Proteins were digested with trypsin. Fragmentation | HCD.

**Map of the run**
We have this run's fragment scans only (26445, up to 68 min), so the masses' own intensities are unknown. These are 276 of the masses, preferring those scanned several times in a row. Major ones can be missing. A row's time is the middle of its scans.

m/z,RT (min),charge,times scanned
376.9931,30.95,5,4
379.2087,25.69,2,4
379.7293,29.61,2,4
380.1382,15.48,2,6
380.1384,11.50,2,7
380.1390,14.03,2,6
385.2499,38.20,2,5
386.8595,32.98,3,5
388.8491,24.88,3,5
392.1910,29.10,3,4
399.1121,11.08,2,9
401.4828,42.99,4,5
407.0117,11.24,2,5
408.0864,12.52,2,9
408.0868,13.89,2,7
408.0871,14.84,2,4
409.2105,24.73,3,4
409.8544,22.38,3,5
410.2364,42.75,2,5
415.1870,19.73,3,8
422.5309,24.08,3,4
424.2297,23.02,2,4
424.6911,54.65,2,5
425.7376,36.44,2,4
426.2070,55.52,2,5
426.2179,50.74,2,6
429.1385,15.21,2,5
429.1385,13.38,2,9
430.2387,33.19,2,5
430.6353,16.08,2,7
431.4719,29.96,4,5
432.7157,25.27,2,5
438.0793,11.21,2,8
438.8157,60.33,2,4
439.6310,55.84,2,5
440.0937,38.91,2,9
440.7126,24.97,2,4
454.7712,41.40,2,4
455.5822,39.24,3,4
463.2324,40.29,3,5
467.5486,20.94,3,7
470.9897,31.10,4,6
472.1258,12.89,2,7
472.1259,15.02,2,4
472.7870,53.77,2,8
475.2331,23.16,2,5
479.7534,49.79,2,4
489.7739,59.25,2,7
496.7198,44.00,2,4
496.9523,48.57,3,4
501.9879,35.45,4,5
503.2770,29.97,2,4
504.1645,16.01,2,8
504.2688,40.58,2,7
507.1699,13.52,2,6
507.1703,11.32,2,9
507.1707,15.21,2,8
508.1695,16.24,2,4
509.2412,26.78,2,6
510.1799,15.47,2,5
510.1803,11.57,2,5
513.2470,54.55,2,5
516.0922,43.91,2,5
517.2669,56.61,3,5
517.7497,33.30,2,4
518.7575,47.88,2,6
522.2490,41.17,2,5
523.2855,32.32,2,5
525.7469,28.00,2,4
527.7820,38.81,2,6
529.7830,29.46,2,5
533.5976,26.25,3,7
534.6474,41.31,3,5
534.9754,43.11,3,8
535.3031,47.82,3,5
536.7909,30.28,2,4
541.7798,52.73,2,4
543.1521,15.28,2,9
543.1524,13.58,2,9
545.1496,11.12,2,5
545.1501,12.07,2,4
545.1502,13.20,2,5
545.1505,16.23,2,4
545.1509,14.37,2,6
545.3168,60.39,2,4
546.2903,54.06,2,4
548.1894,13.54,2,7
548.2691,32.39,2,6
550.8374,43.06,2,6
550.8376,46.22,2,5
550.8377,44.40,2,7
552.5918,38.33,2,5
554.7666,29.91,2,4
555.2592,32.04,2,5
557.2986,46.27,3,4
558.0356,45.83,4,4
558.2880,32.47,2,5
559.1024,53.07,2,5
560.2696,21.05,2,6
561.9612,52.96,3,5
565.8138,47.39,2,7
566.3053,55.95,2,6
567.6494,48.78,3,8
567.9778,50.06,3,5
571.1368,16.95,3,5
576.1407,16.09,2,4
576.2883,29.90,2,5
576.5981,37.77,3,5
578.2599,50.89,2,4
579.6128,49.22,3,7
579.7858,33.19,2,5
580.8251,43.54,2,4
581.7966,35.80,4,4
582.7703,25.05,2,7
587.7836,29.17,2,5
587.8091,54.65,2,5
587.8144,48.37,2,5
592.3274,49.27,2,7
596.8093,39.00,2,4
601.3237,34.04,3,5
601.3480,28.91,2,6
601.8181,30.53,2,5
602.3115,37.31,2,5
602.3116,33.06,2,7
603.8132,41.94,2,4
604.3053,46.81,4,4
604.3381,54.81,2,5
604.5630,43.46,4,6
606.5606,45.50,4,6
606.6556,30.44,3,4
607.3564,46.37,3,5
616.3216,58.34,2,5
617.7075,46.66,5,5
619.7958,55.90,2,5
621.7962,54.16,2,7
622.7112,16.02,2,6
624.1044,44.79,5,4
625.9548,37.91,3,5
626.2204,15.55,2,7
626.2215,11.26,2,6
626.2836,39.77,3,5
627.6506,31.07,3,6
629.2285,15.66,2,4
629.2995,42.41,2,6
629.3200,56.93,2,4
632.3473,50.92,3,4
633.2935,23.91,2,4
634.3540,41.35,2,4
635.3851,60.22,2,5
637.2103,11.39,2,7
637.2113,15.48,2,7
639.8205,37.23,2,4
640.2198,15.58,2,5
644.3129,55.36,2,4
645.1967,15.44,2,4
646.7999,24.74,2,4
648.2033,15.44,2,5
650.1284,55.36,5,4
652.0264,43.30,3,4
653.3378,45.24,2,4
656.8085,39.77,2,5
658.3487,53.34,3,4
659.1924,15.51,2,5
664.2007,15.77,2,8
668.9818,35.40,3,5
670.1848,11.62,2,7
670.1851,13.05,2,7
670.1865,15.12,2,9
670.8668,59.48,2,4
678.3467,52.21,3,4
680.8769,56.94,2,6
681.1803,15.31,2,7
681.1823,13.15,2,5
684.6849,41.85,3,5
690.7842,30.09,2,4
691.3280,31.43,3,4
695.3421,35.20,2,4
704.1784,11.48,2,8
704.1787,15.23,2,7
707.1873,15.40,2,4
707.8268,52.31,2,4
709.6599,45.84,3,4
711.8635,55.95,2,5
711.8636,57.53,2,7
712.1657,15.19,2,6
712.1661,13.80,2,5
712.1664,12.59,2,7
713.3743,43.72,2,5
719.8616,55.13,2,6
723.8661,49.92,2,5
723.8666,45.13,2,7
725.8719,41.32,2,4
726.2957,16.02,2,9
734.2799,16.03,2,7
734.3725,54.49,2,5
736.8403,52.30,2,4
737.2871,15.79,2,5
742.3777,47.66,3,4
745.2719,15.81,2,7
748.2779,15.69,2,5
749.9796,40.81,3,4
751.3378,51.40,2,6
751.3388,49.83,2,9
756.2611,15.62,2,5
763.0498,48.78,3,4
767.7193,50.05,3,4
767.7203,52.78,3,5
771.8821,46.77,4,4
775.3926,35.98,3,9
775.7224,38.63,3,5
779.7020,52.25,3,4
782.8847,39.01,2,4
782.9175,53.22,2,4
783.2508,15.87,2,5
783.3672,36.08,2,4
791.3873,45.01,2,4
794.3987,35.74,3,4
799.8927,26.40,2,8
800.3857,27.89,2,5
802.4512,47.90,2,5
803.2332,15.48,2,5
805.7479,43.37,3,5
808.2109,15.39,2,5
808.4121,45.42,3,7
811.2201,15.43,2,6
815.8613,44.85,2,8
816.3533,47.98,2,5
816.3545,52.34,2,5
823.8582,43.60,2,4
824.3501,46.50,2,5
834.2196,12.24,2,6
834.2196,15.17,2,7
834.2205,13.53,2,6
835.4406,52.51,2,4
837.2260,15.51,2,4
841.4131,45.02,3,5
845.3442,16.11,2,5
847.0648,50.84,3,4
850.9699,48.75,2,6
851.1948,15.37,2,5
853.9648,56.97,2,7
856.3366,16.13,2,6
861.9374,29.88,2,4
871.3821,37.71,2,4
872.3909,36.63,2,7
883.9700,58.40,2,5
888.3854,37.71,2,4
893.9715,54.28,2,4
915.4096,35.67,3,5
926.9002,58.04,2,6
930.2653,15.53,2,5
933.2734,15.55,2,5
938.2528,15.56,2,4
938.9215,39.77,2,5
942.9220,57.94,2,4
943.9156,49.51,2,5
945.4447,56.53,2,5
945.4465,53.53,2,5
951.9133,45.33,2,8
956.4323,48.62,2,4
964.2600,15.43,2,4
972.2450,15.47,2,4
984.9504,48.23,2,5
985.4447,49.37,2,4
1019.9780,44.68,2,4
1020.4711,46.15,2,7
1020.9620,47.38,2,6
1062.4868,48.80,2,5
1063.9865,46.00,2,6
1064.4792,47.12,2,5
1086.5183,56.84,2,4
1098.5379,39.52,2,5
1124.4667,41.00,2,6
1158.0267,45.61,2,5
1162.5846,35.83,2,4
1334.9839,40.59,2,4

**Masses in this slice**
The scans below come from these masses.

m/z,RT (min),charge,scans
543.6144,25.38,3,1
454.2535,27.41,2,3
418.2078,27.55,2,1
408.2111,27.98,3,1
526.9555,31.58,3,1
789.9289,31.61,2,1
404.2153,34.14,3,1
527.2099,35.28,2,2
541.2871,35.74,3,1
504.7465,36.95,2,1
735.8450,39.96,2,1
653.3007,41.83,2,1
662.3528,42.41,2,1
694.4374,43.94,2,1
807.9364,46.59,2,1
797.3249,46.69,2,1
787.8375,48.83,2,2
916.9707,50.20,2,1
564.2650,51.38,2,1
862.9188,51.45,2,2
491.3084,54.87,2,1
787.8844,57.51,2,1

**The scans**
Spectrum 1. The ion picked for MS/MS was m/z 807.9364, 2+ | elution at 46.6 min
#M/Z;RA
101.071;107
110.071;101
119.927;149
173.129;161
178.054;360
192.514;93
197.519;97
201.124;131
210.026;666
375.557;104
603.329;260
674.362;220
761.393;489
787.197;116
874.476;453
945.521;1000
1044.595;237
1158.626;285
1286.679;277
Peak labels: Imm-Q at 101.071 | a2 at 173.129 | b2 at 201.124 | y5 at 603.329 | y6 at 674.362 | y7 at 761.393 | y8 at 874.476 | y9 at 945.521 | y10 at 1044.595 | y11 at 1158.626 | y12 at 1286.679
Peptide candidates:
1. SLQQNVALSAPIMSR, probability 0.99

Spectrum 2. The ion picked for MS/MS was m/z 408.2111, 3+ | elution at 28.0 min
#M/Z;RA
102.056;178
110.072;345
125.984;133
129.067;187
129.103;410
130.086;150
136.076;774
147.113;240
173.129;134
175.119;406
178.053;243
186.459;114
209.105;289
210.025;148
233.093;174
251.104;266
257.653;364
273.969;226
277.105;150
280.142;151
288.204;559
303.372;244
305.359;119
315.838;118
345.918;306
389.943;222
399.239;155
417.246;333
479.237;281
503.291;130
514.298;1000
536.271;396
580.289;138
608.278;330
Peak labels: Imm-E at 102.056 | Imm-H at 110.072 | b2 at 129.067 | y1 at 175.119 | internal AH at 209.105 | y4++ at 257.653 | internal AAH at 280.142 | y2 at 288.204 | y3-H2O at 399.239 | y3 at 417.246 | b6 at 479.237 | y4 at 514.298 | a7 at 580.289 | b7 at 608.278
Peptide candidates:
1. GAAHAAETPELR, probability 0.99

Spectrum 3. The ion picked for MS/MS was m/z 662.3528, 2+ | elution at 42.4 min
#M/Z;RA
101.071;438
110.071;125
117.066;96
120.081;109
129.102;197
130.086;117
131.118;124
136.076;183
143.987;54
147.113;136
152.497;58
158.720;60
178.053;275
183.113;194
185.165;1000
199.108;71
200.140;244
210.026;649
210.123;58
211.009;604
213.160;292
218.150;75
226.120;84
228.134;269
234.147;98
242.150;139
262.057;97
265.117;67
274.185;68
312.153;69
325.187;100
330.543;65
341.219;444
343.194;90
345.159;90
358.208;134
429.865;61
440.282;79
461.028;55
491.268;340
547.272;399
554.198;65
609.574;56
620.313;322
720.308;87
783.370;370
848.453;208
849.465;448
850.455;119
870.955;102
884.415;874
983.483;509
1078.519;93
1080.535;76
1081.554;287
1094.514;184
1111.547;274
Peak labels: Imm-Q at 101.071 | y1-H2O at 129.102 | y1-NH3 at 130.086 | Imm-Y at 136.076 | y1 at 147.113 | a2 at 185.165 | y2-H2O at 200.140 | b2 at 213.160 | y2 at 218.150 | internal VQ at 228.134 | internal TY at 265.117 | b3 at 341.219 | internal C(cam)LA at 345.159 | b4 at 440.282 | y4 at 491.268 | y9-H2O++ at 547.272 | y5 at 620.313 | y6 at 783.370 | y7 at 884.415 | y8 at 983.483 | y9-NH3 at 1094.514 | y9 at 1111.547
Peptide candidates:
1. LVQVTYEC(cam)LAK, probability 0.99

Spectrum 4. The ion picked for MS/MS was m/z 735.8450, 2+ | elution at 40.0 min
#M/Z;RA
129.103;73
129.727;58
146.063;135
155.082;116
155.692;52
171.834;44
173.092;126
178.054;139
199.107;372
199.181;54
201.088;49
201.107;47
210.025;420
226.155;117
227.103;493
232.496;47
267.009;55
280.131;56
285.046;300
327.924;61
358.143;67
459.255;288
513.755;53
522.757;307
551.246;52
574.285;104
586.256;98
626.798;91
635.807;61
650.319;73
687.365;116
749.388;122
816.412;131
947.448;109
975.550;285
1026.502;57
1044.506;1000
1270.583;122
Peak labels: internal GP at 155.082 | a2 at 173.092 | internal PE-CO at 199.107 | b2 at 201.088 | internal PK at 226.155 | internal PE at 227.103 | b3-H2O at 280.131 | internal EPM at 358.143 | y5 at 459.255 | y10-H2O++ at 513.755 | y10++ at 522.757 | y6 at 574.285 | internal PMELD at 586.256 | y12-H2O++ at 626.798 | y12++ at 635.807 | y7 at 687.365 | y8 at 816.412 | y9 at 947.448 | y10-H2O at 1026.502 | y10 at 1044.506 | y12 at 1270.583
Peptide candidates:
1. EAPEPMELDGPKGT, probability 0.99

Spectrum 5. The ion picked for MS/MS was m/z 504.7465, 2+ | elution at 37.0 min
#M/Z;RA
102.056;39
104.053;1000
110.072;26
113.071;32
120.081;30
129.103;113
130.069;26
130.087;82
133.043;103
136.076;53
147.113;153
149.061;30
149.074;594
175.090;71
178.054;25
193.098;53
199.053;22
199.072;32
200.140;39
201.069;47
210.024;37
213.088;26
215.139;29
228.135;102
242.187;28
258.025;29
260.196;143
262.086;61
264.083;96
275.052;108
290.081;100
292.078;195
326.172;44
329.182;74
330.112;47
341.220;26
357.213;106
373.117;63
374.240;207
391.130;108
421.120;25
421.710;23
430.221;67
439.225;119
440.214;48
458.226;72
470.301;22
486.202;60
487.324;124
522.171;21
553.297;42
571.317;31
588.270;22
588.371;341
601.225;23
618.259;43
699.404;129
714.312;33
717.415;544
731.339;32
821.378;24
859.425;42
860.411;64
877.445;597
Peak labels: Imm-E at 102.056 | Imm-M at 104.053 | y1-H2O at 129.103 | y1-NH3 at 130.087 | Imm-C(cam) at 133.043 | y1 at 147.113 | internal LN-CO at 200.140 | internal TL at 215.139 | internal LN at 228.135 | y2-H2O at 242.187 | y2 at 260.196 | internal C(cam)E-CO at 262.086 | a2 at 264.083 | internal C(cam)E at 290.081 | b2 at 292.078 | internal TLN at 329.182 | internal LNL at 341.220 | y3-NH3 at 357.213 | internal C(cam)ET-H2O at 373.117 | y3 at 374.240 | internal C(cam)ET at 391.130 | b3 at 421.120 | y7-H2O++ at 430.221 | y7++ at 439.225 | internal ETLN at 458.226 | y4-NH3 at 470.301 | y4 at 487.324 | b4 at 522.171 | y5 at 588.371 | y6-H2O at 699.404 | y6 at 717.415 | y7-NH3 at 860.411 | y7 at 877.445
Peptide candidates:
1. MC(cam)ETLNLK, probability 0.99

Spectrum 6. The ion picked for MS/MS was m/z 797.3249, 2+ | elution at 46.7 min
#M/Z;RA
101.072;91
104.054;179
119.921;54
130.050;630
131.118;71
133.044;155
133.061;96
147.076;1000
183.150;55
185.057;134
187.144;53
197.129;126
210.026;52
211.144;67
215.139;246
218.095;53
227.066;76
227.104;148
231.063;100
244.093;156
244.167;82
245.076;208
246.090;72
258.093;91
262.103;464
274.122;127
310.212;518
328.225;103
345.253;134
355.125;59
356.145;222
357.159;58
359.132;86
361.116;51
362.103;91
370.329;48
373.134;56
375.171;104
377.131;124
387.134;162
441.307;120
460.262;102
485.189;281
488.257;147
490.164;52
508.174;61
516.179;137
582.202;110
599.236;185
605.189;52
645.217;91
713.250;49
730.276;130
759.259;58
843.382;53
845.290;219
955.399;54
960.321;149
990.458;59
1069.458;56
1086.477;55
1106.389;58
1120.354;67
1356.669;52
Peak labels: Imm-Q at 101.072 | Imm-M at 104.054 | y1-NH3 at 130.050 | Imm-C(cam) at 133.044 | y1 at 147.076 | a2 at 187.144 | b2-H2O at 197.129 | b2 at 215.139 | internal NM-CO at 218.095 | internal PE at 227.104 | internal DD at 231.063 | y2-H2O at 244.093 | y2-NH3 at 245.076 | internal NM at 246.090 | internal C(cam)P at 258.093 | y2 at 262.103 | internal IC(cam) at 274.122 | b3-H2O at 310.212 | b3 at 328.225 | internal EEN-H2O at 355.125 | internal PEE at 356.145 | internal TIC(cam)-H2O at 357.159 | internal NMD at 361.116 | internal MDD at 362.103 | internal EEN at 373.134 | internal TIC(cam) at 375.171 | y3 at 377.131 | internal C(cam)PE at 387.134 | a4 at 460.262 | internal PEEE at 485.189 | b4 at 488.257 | y4-H2O at 490.164 | y4 at 508.174 | internal C(cam)PEE at 516.179 | y5-NH3 at 605.189 | internal PEEENM at 730.276 | b7 at 843.382 | b9-NH3 at 1069.458 | b9 at 1086.477 | y9 at 1106.389
Peptide candidates:
1. LTIC(cam)PEEENMDDQ, probability 0.99

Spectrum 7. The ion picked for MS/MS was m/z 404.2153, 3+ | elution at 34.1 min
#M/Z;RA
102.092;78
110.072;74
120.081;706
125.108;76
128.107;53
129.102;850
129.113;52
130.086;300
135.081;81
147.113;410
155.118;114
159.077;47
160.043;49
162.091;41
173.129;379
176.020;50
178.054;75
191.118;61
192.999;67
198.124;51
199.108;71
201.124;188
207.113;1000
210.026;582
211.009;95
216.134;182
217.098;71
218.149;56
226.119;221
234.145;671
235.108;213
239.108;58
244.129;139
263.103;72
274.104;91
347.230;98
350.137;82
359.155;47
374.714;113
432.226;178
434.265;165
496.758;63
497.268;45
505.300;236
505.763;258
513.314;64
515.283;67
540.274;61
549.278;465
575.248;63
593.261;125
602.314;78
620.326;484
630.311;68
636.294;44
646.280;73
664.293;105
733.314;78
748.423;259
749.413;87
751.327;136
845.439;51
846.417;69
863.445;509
Peak labels: Imm-F at 120.081 | y1-H2O at 129.102 | y1-NH3 at 130.086 | y1 at 147.113 | internal AS at 159.077 | a2 at 173.129 | b2 at 201.124 | internal SF-CO at 207.113 | y2-H2O at 216.134 | internal SF-H2O at 217.098 | y2 at 234.145 | internal SF at 235.108 | internal DK at 244.129 | internal FD at 263.103 | internal DAS at 274.104 | y3 at 347.230 | internal SFD at 350.137 | internal DKD at 359.155 | y7++ at 374.714 | y8++ at 432.226 | y4 at 434.265 | y9-H2O++ at 496.758 | y5 at 505.300 | y9++ at 505.763 | y10-H2O++ at 540.274 | y10++ at 549.278 | y6-H2O at 602.314 | y6 at 620.326 | y7 at 748.423 | y8-H2O at 845.439 | y8-NH3 at 846.417 | y8 at 863.445
Peptide candidates:
1. LSFDKDASISK, probability 0.99

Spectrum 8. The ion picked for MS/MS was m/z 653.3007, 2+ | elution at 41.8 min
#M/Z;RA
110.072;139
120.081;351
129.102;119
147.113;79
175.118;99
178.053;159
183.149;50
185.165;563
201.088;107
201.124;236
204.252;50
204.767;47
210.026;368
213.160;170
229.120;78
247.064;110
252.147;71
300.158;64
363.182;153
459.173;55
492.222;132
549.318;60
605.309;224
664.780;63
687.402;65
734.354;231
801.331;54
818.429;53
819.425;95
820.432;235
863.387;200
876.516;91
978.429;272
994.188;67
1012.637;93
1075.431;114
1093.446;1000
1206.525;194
Peak labels: y1 at 175.118 | a2 at 185.165 | internal LD-CO at 201.124 | b2 at 213.160 | internal LD at 229.120 | internal IEG at 300.158 | y3 at 363.182 | y4 at 492.222 | y5 at 605.309 | y6 at 734.354 | y7 at 863.387 | y8 at 978.429 | y9-H2O at 1075.431 | y9 at 1093.446 | y10 at 1206.525
Peptide candidates:
1. VLDDEEIEGMR, probability 0.99

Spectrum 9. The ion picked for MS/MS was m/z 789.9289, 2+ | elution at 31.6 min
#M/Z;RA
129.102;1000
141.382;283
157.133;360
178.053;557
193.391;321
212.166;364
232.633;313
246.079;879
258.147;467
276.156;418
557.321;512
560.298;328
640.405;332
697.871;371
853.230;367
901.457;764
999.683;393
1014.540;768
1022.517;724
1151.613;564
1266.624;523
Peak labels: y1-H2O at 129.102 | a2 at 157.133 | y2-H2O at 258.147 | y2 at 276.156 | y5 at 557.321 | b10++ at 560.298 | y12++ at 697.871 | y8 at 901.457 | y9 at 1014.540 | b9 at 1022.517 | y10 at 1151.613 | y11 at 1266.624
Peptide candidates:
1. AIKDHLETNPALEK, probability 0.99

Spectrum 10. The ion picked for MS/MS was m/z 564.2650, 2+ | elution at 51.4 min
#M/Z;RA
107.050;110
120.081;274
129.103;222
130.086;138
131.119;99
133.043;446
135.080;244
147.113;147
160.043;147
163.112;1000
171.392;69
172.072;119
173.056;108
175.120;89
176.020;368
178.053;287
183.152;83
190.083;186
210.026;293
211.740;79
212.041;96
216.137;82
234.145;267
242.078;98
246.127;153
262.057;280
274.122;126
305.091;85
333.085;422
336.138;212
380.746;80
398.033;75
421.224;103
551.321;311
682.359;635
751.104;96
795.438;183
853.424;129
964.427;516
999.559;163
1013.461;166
Peak labels: Imm-F at 120.081 | y1-H2O at 129.103 | y1-NH3 at 130.086 | Imm-C(cam) at 133.043 | y1 at 147.113 | b2 at 173.056 | y2-H2O at 216.137 | y2 at 234.145 | a3 at 305.091 | b3 at 333.085 | internal MGF at 336.138 | y5 at 551.321 | y6 at 682.359 | y7 at 795.438
Peptide candidates:
1. DGC(cam)IMGFISK, probability 0.99

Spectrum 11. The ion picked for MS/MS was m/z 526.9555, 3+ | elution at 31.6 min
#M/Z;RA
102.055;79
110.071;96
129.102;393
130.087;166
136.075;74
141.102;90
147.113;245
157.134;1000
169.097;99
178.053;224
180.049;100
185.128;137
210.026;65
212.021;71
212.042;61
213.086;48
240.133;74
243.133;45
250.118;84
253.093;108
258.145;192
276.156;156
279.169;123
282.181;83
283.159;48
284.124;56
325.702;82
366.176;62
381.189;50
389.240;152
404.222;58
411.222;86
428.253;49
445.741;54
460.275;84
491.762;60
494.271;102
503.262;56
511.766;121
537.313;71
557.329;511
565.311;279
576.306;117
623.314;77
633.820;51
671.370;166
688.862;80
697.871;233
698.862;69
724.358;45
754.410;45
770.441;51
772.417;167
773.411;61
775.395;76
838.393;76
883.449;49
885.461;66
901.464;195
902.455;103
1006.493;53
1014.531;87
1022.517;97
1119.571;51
The same neutral mass as scan 9, at another charge and at about the same time. Shared peaks include that scan's b9, y2, y5, y8 and y12++.
Peak labels: Imm-E at 102.055 | Imm-H at 110.071 | y1-H2O at 129.102 | y1-NH3 at 130.087 | internal PA-CO at 141.102 | y1 at 147.113 | a2 at 157.134 | internal PA at 169.097 | b2 at 185.128 | internal LE at 243.133 | internal DH at 253.093 | y2-H2O at 258.145 | y2 at 276.156 | y5++ at 279.169 | internal PAL at 282.181 | b5++ at 283.159 | internal DHL at 366.176 | internal KDH at 381.189 | y3 at 389.240 | b7++ at 404.222 | b4-NH3 at 411.222 | b4 at 428.253 | b8-H2O++ at 445.741 | y4 at 460.275 | internal IKDH at 494.271 | b9++ at 511.766 | a5 at 537.313 | y5 at 557.329 | b5 at 565.311 | y10++ at 576.306 | y11++ at 633.820 | y6 at 671.370 | y12-H2O++ at 688.862 | y12++ at 697.871 | y13++ at 754.410 | y7 at 772.417 | y8-H2O at 883.449 | y8 at 901.464 | b9 at 1022.517 | b10 at 1119.571
Peptide candidates:
1. AIKDHLETNPALEK, probability 0.99

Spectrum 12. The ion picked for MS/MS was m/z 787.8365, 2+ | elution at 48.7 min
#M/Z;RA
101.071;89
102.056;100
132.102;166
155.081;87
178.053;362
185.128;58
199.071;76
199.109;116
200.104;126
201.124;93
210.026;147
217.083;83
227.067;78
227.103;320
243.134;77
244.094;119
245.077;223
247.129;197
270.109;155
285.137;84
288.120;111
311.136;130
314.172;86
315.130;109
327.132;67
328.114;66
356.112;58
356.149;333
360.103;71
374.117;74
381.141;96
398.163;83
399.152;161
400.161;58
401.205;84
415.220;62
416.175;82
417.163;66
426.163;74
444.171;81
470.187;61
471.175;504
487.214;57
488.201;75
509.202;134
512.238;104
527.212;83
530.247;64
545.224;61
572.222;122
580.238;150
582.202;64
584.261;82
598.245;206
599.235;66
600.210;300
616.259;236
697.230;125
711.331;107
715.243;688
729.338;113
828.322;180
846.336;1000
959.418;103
Peak labels: Imm-Q at 101.071 | a1 at 102.056 | y1 at 132.102 | y2 at 247.129 | internal DTA-H2O at 270.109 | internal DTA at 288.120 | b3-H2O at 311.136 | internal AQD at 315.130 | internal DED at 360.103 | internal EED at 374.117 | internal DTAL at 401.205 | a4 at 416.175 | b4-H2O at 426.163 | b4 at 444.171 | b5-H2O at 527.212 | b5 at 545.224 | b6-H2O at 598.245 | b6-NH3 at 599.235 | internal PEEDE at 600.210 | b6 at 616.259 | b7-H2O at 711.331 | internal PEEDED at 715.243 | b7 at 729.338 | y7-H2O at 828.322 | y7 at 846.336 | y8 at 959.418
Peptide candidates:
1. EAQDTALPEEDEDL, probability 0.90

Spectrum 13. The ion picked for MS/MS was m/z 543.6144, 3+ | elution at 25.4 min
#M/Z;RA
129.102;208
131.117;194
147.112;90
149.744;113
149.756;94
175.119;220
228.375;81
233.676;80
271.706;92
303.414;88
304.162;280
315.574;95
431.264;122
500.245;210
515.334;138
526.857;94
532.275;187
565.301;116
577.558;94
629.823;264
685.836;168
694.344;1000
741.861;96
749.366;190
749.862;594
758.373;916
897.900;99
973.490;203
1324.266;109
Peak labels: y1 at 175.119 | y2 at 304.162 | y4 at 532.275 | y9++ at 565.301 | y10++ at 629.823 | y11-NH3++ at 685.836 | y11++ at 694.344 | y12-H2O++ at 749.366 | y12-NH3++ at 749.862 | y12++ at 758.373 | y8 at 973.490
Peptide candidates:
1. IQEERPSKEVEER, probability 0.99

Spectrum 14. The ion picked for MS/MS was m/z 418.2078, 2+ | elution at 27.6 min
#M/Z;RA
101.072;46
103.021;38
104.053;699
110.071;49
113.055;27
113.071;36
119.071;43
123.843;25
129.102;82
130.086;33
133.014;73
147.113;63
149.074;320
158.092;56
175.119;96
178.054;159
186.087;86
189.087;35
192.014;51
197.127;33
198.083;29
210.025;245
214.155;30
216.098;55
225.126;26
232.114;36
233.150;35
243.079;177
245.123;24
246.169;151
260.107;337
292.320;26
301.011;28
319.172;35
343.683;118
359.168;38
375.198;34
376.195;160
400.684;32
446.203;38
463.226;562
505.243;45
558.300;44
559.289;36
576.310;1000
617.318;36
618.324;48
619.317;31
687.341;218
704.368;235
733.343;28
Peak labels: Imm-Q at 101.072 | Imm-M at 104.053 | y1-NH3 at 158.092 | y1 at 175.119 | y5++ at 232.114 | b2-NH3 at 243.079 | y2-NH3 at 245.123 | b2 at 260.107 | y3 at 319.172 | y7-H2O++ at 343.683 | y4-NH3 at 359.168 | y4 at 376.195 | y5-NH3 at 446.203 | y5 at 463.226 | y6-H2O at 558.300 | y6-NH3 at 559.289 | y6 at 576.310 | y7-NH3 at 687.341 | y7 at 704.368
Peptide candidates:
1. MQLSGGSR, probability 0.98

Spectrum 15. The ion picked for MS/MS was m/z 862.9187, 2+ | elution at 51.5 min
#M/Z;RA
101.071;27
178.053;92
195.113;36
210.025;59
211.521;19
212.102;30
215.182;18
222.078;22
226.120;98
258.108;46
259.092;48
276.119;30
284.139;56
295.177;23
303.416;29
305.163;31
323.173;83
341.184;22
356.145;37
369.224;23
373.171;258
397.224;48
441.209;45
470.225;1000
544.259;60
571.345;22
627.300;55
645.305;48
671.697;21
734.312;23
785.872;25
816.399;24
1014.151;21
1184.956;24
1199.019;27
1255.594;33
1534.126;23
Peak labels: Imm-Q at 101.071 | internal PP at 195.113 | internal PN at 212.102 | internal QP at 226.120 | y2-H2O at 258.108 | y2-NH3 at 259.092 | y2 at 276.119 | internal PW at 284.139 | internal QPP at 323.173 | y3-NH3 at 356.145 | y3 at 373.171 | internal PWI at 397.224 | internal PNTQ at 441.209 | y4 at 470.225 | internal PWIM(ox) at 544.259 | internal PWIM(ox)T at 645.305 | b11 at 1255.594
Peptide candidates:
1. VAPWIM(ox)TPNTQPPQE, probability 0.60

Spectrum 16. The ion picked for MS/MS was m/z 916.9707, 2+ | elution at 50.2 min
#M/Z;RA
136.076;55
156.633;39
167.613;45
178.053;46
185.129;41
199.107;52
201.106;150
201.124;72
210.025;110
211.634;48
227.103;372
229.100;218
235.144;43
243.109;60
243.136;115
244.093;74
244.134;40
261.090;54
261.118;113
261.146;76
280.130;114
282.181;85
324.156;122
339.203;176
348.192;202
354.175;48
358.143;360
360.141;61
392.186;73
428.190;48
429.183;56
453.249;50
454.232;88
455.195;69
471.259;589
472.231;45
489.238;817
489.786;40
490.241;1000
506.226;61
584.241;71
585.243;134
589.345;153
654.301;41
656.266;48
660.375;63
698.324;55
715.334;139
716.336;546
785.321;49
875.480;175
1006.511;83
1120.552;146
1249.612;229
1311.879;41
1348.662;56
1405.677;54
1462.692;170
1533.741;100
Peak labels: b2 at 201.124 | b3-H2O at 282.181 | y5 at 589.345 | y6 at 660.375 | y8 at 875.480 | y9 at 1006.511 | y10 at 1120.552 | y11 at 1249.612 | y12 at 1348.662 | y13 at 1405.677 | y14 at 1462.692 | y15 at 1533.741
Peptide candidates:
1. ISVAGGVENMSQAPFAVR, probability 0.99

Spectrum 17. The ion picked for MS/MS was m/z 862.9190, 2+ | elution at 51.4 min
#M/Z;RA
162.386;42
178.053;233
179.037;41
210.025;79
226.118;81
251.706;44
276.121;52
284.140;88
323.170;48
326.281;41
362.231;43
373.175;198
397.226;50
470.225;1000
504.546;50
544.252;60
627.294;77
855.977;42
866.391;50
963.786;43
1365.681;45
Peak labels: internal QP at 226.118 | y2 at 276.121 | internal PW at 284.140 | internal QPP at 323.170 | y3 at 373.175 | internal PWI at 397.226 | y4 at 470.225
Peptide candidates:
1. VAPWIM(ox)TPNTQPPQE, probability 0.60

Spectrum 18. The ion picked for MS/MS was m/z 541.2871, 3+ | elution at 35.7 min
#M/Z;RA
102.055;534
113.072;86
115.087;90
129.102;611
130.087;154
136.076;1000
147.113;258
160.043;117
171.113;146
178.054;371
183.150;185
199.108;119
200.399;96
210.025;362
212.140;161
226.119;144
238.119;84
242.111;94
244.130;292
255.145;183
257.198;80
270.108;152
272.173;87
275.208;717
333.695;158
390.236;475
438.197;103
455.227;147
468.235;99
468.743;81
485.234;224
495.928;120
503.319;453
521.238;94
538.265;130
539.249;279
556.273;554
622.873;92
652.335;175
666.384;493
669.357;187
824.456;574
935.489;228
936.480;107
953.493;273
Peak labels: Imm-E at 102.055 | y1-H2O at 129.102 | y1-NH3 at 130.087 | Imm-Y at 136.076 | y1 at 147.113 | a2 at 171.113 | b2 at 199.108 | internal DK at 244.130 | internal PR(cit) at 255.145 | y2-H2O at 257.198 | y2 at 275.208 | y5++ at 333.695 | y3 at 390.236 | internal PR(cit)EA at 455.227 | y8-NH3++ at 468.743 | b4 at 485.234 | y4 at 503.319 | b5-H2O at 538.265 | b5-NH3 at 539.249 | b5 at 556.273 | b6-NH3 at 652.335 | y5 at 666.384 | b6 at 669.357 | y7 at 824.456 | y8-H2O at 935.489 | y8 at 953.493
Peptide candidates:
1. TPR(cit)EAIEGTYIDKK, probability 0.35

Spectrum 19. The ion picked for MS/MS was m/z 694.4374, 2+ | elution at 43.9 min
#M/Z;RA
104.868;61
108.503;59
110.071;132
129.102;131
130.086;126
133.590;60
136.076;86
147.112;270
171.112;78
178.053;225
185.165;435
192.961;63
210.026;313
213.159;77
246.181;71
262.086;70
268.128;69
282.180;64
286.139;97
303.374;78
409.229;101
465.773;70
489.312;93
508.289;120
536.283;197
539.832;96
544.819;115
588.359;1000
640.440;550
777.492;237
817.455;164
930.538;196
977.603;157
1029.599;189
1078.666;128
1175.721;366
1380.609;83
Peak labels: Imm-H at 110.071 | y1-H2O at 129.102 | y1-NH3 at 130.086 | y1 at 147.112 | a2 at 185.165 | b2 at 213.159 | y2 at 246.181 | internal PTS-H2O at 268.128 | internal PIA at 282.180 | internal PTS at 286.139 | y9++ at 489.312 | internal PTSLH at 536.283 | y10++ at 539.832 | y11++ at 588.359 | y6 at 640.440 | y7 at 777.492 | y9 at 977.603 | b10 at 1029.599 | y10 at 1078.666 | y11 at 1175.721
Peptide candidates:
1. LVPTSLHPIALVK, probability 0.99

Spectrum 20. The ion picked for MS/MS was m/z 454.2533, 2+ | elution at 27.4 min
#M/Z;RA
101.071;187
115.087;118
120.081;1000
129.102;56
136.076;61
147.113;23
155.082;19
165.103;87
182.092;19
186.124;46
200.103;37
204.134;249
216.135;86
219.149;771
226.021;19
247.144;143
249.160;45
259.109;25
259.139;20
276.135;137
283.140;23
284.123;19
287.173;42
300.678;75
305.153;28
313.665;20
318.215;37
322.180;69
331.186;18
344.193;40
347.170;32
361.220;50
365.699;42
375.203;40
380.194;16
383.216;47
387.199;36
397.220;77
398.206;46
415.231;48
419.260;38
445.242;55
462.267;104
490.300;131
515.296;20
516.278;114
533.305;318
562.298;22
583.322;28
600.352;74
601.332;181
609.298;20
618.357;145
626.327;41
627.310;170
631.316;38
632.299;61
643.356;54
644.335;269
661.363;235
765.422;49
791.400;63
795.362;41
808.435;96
Peak labels: Imm-Q at 101.071 | Imm-F at 120.081 | y1-H2O at 129.102 | y1 at 147.113 | y2-H2O at 186.124 | internal QA at 200.103 | y2 at 204.134 | a2 at 219.149 | b2 at 247.144 | internal TR(cit) at 259.139 | internal FQ at 276.135 | y6-H2O++ at 322.180 | y6++ at 331.186 | y3-NH3 at 344.193 | internal FQA at 347.170 | y3 at 361.220 | b3 at 375.203 | internal ATR(cit)G at 387.199 | y4 at 462.267 | y5-H2O at 515.296 | y5-NH3 at 516.278 | y5 at 533.305 | y6-H2O at 643.356 | y6-NH3 at 644.335 | y6 at 661.363 | y7-NH3 at 791.400 | y7 at 808.435
Peptide candidates:
1. VFQATR(cit)GK, probability 0.90

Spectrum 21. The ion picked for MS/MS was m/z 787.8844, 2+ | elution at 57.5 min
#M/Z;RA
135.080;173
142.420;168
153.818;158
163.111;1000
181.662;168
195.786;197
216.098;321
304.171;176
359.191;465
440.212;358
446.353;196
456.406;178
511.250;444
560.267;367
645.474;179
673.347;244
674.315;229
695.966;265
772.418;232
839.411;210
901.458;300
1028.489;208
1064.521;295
Peak labels: internal SQ at 216.098 | y3 at 359.191 | b4 at 440.212 | b5 at 511.250 | y5 at 560.267 | y6 at 673.347 | b6 at 674.315 | y7 at 772.418 | y8 at 901.458 | y9 at 1064.521
Peptide candidates:
1. (pyro)-QISQAYEVLSNPDK, probability 0.90

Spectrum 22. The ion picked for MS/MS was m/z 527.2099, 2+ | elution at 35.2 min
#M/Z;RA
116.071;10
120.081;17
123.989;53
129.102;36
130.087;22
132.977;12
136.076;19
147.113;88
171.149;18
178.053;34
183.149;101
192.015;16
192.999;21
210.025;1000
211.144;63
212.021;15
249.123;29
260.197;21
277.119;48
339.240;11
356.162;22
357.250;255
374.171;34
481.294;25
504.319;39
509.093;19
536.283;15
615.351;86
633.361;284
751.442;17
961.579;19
Peak labels: none
Peptide candidates: unassigned

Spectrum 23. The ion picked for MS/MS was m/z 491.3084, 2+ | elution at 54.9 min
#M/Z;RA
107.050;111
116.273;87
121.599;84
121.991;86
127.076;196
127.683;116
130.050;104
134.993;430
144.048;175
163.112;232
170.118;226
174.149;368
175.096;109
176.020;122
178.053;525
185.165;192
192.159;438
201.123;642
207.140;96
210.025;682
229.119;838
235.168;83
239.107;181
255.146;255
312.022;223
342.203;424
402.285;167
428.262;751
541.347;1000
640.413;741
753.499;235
Peak labels: a2 at 201.123 | b2 at 229.119 | y2-NH3 at 255.146 | b3 at 342.203 | y4 at 428.262 | y5 at 541.347 | y6 at 640.413 | y7 at 753.499
Peptide candidates:
1. DLLVLGVPR, probability 0.99

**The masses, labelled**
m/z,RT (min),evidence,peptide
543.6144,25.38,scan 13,IQEERPSKEVEER
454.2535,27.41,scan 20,VFQATR(cit)GK
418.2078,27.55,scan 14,MQLSGGSR
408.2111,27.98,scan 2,GAAHAAETPELR
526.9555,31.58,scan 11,AIKDHLETNPALEK
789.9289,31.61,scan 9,AIKDHLETNPALEK
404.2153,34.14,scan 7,LSFDKDASISK
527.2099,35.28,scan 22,no label
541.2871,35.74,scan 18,TPR(cit)EAIEGTYIDKK (only a guess)
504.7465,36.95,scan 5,MC(cam)ETLNLK
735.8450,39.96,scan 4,EAPEPMELDGPKGT
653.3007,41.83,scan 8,VLDDEEIEGMR
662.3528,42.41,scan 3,LVQVTYEC(cam)LAK
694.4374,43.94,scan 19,LVPTSLHPIALVK
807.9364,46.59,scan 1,SLQQNVALSAPIMSR
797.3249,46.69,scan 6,LTIC(cam)PEEENMDDQ
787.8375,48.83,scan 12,EAQDTALPEEDEDL
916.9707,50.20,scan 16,ISVAGGVENMSQAPFAVR
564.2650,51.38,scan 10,DGC(cam)IMGFISK
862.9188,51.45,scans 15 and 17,VAPWIM(ox)TPNTQPPQE (uncertain)
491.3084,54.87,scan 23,DLLVLGVPR
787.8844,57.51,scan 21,(pyro)-QISQAYEVLSNPDK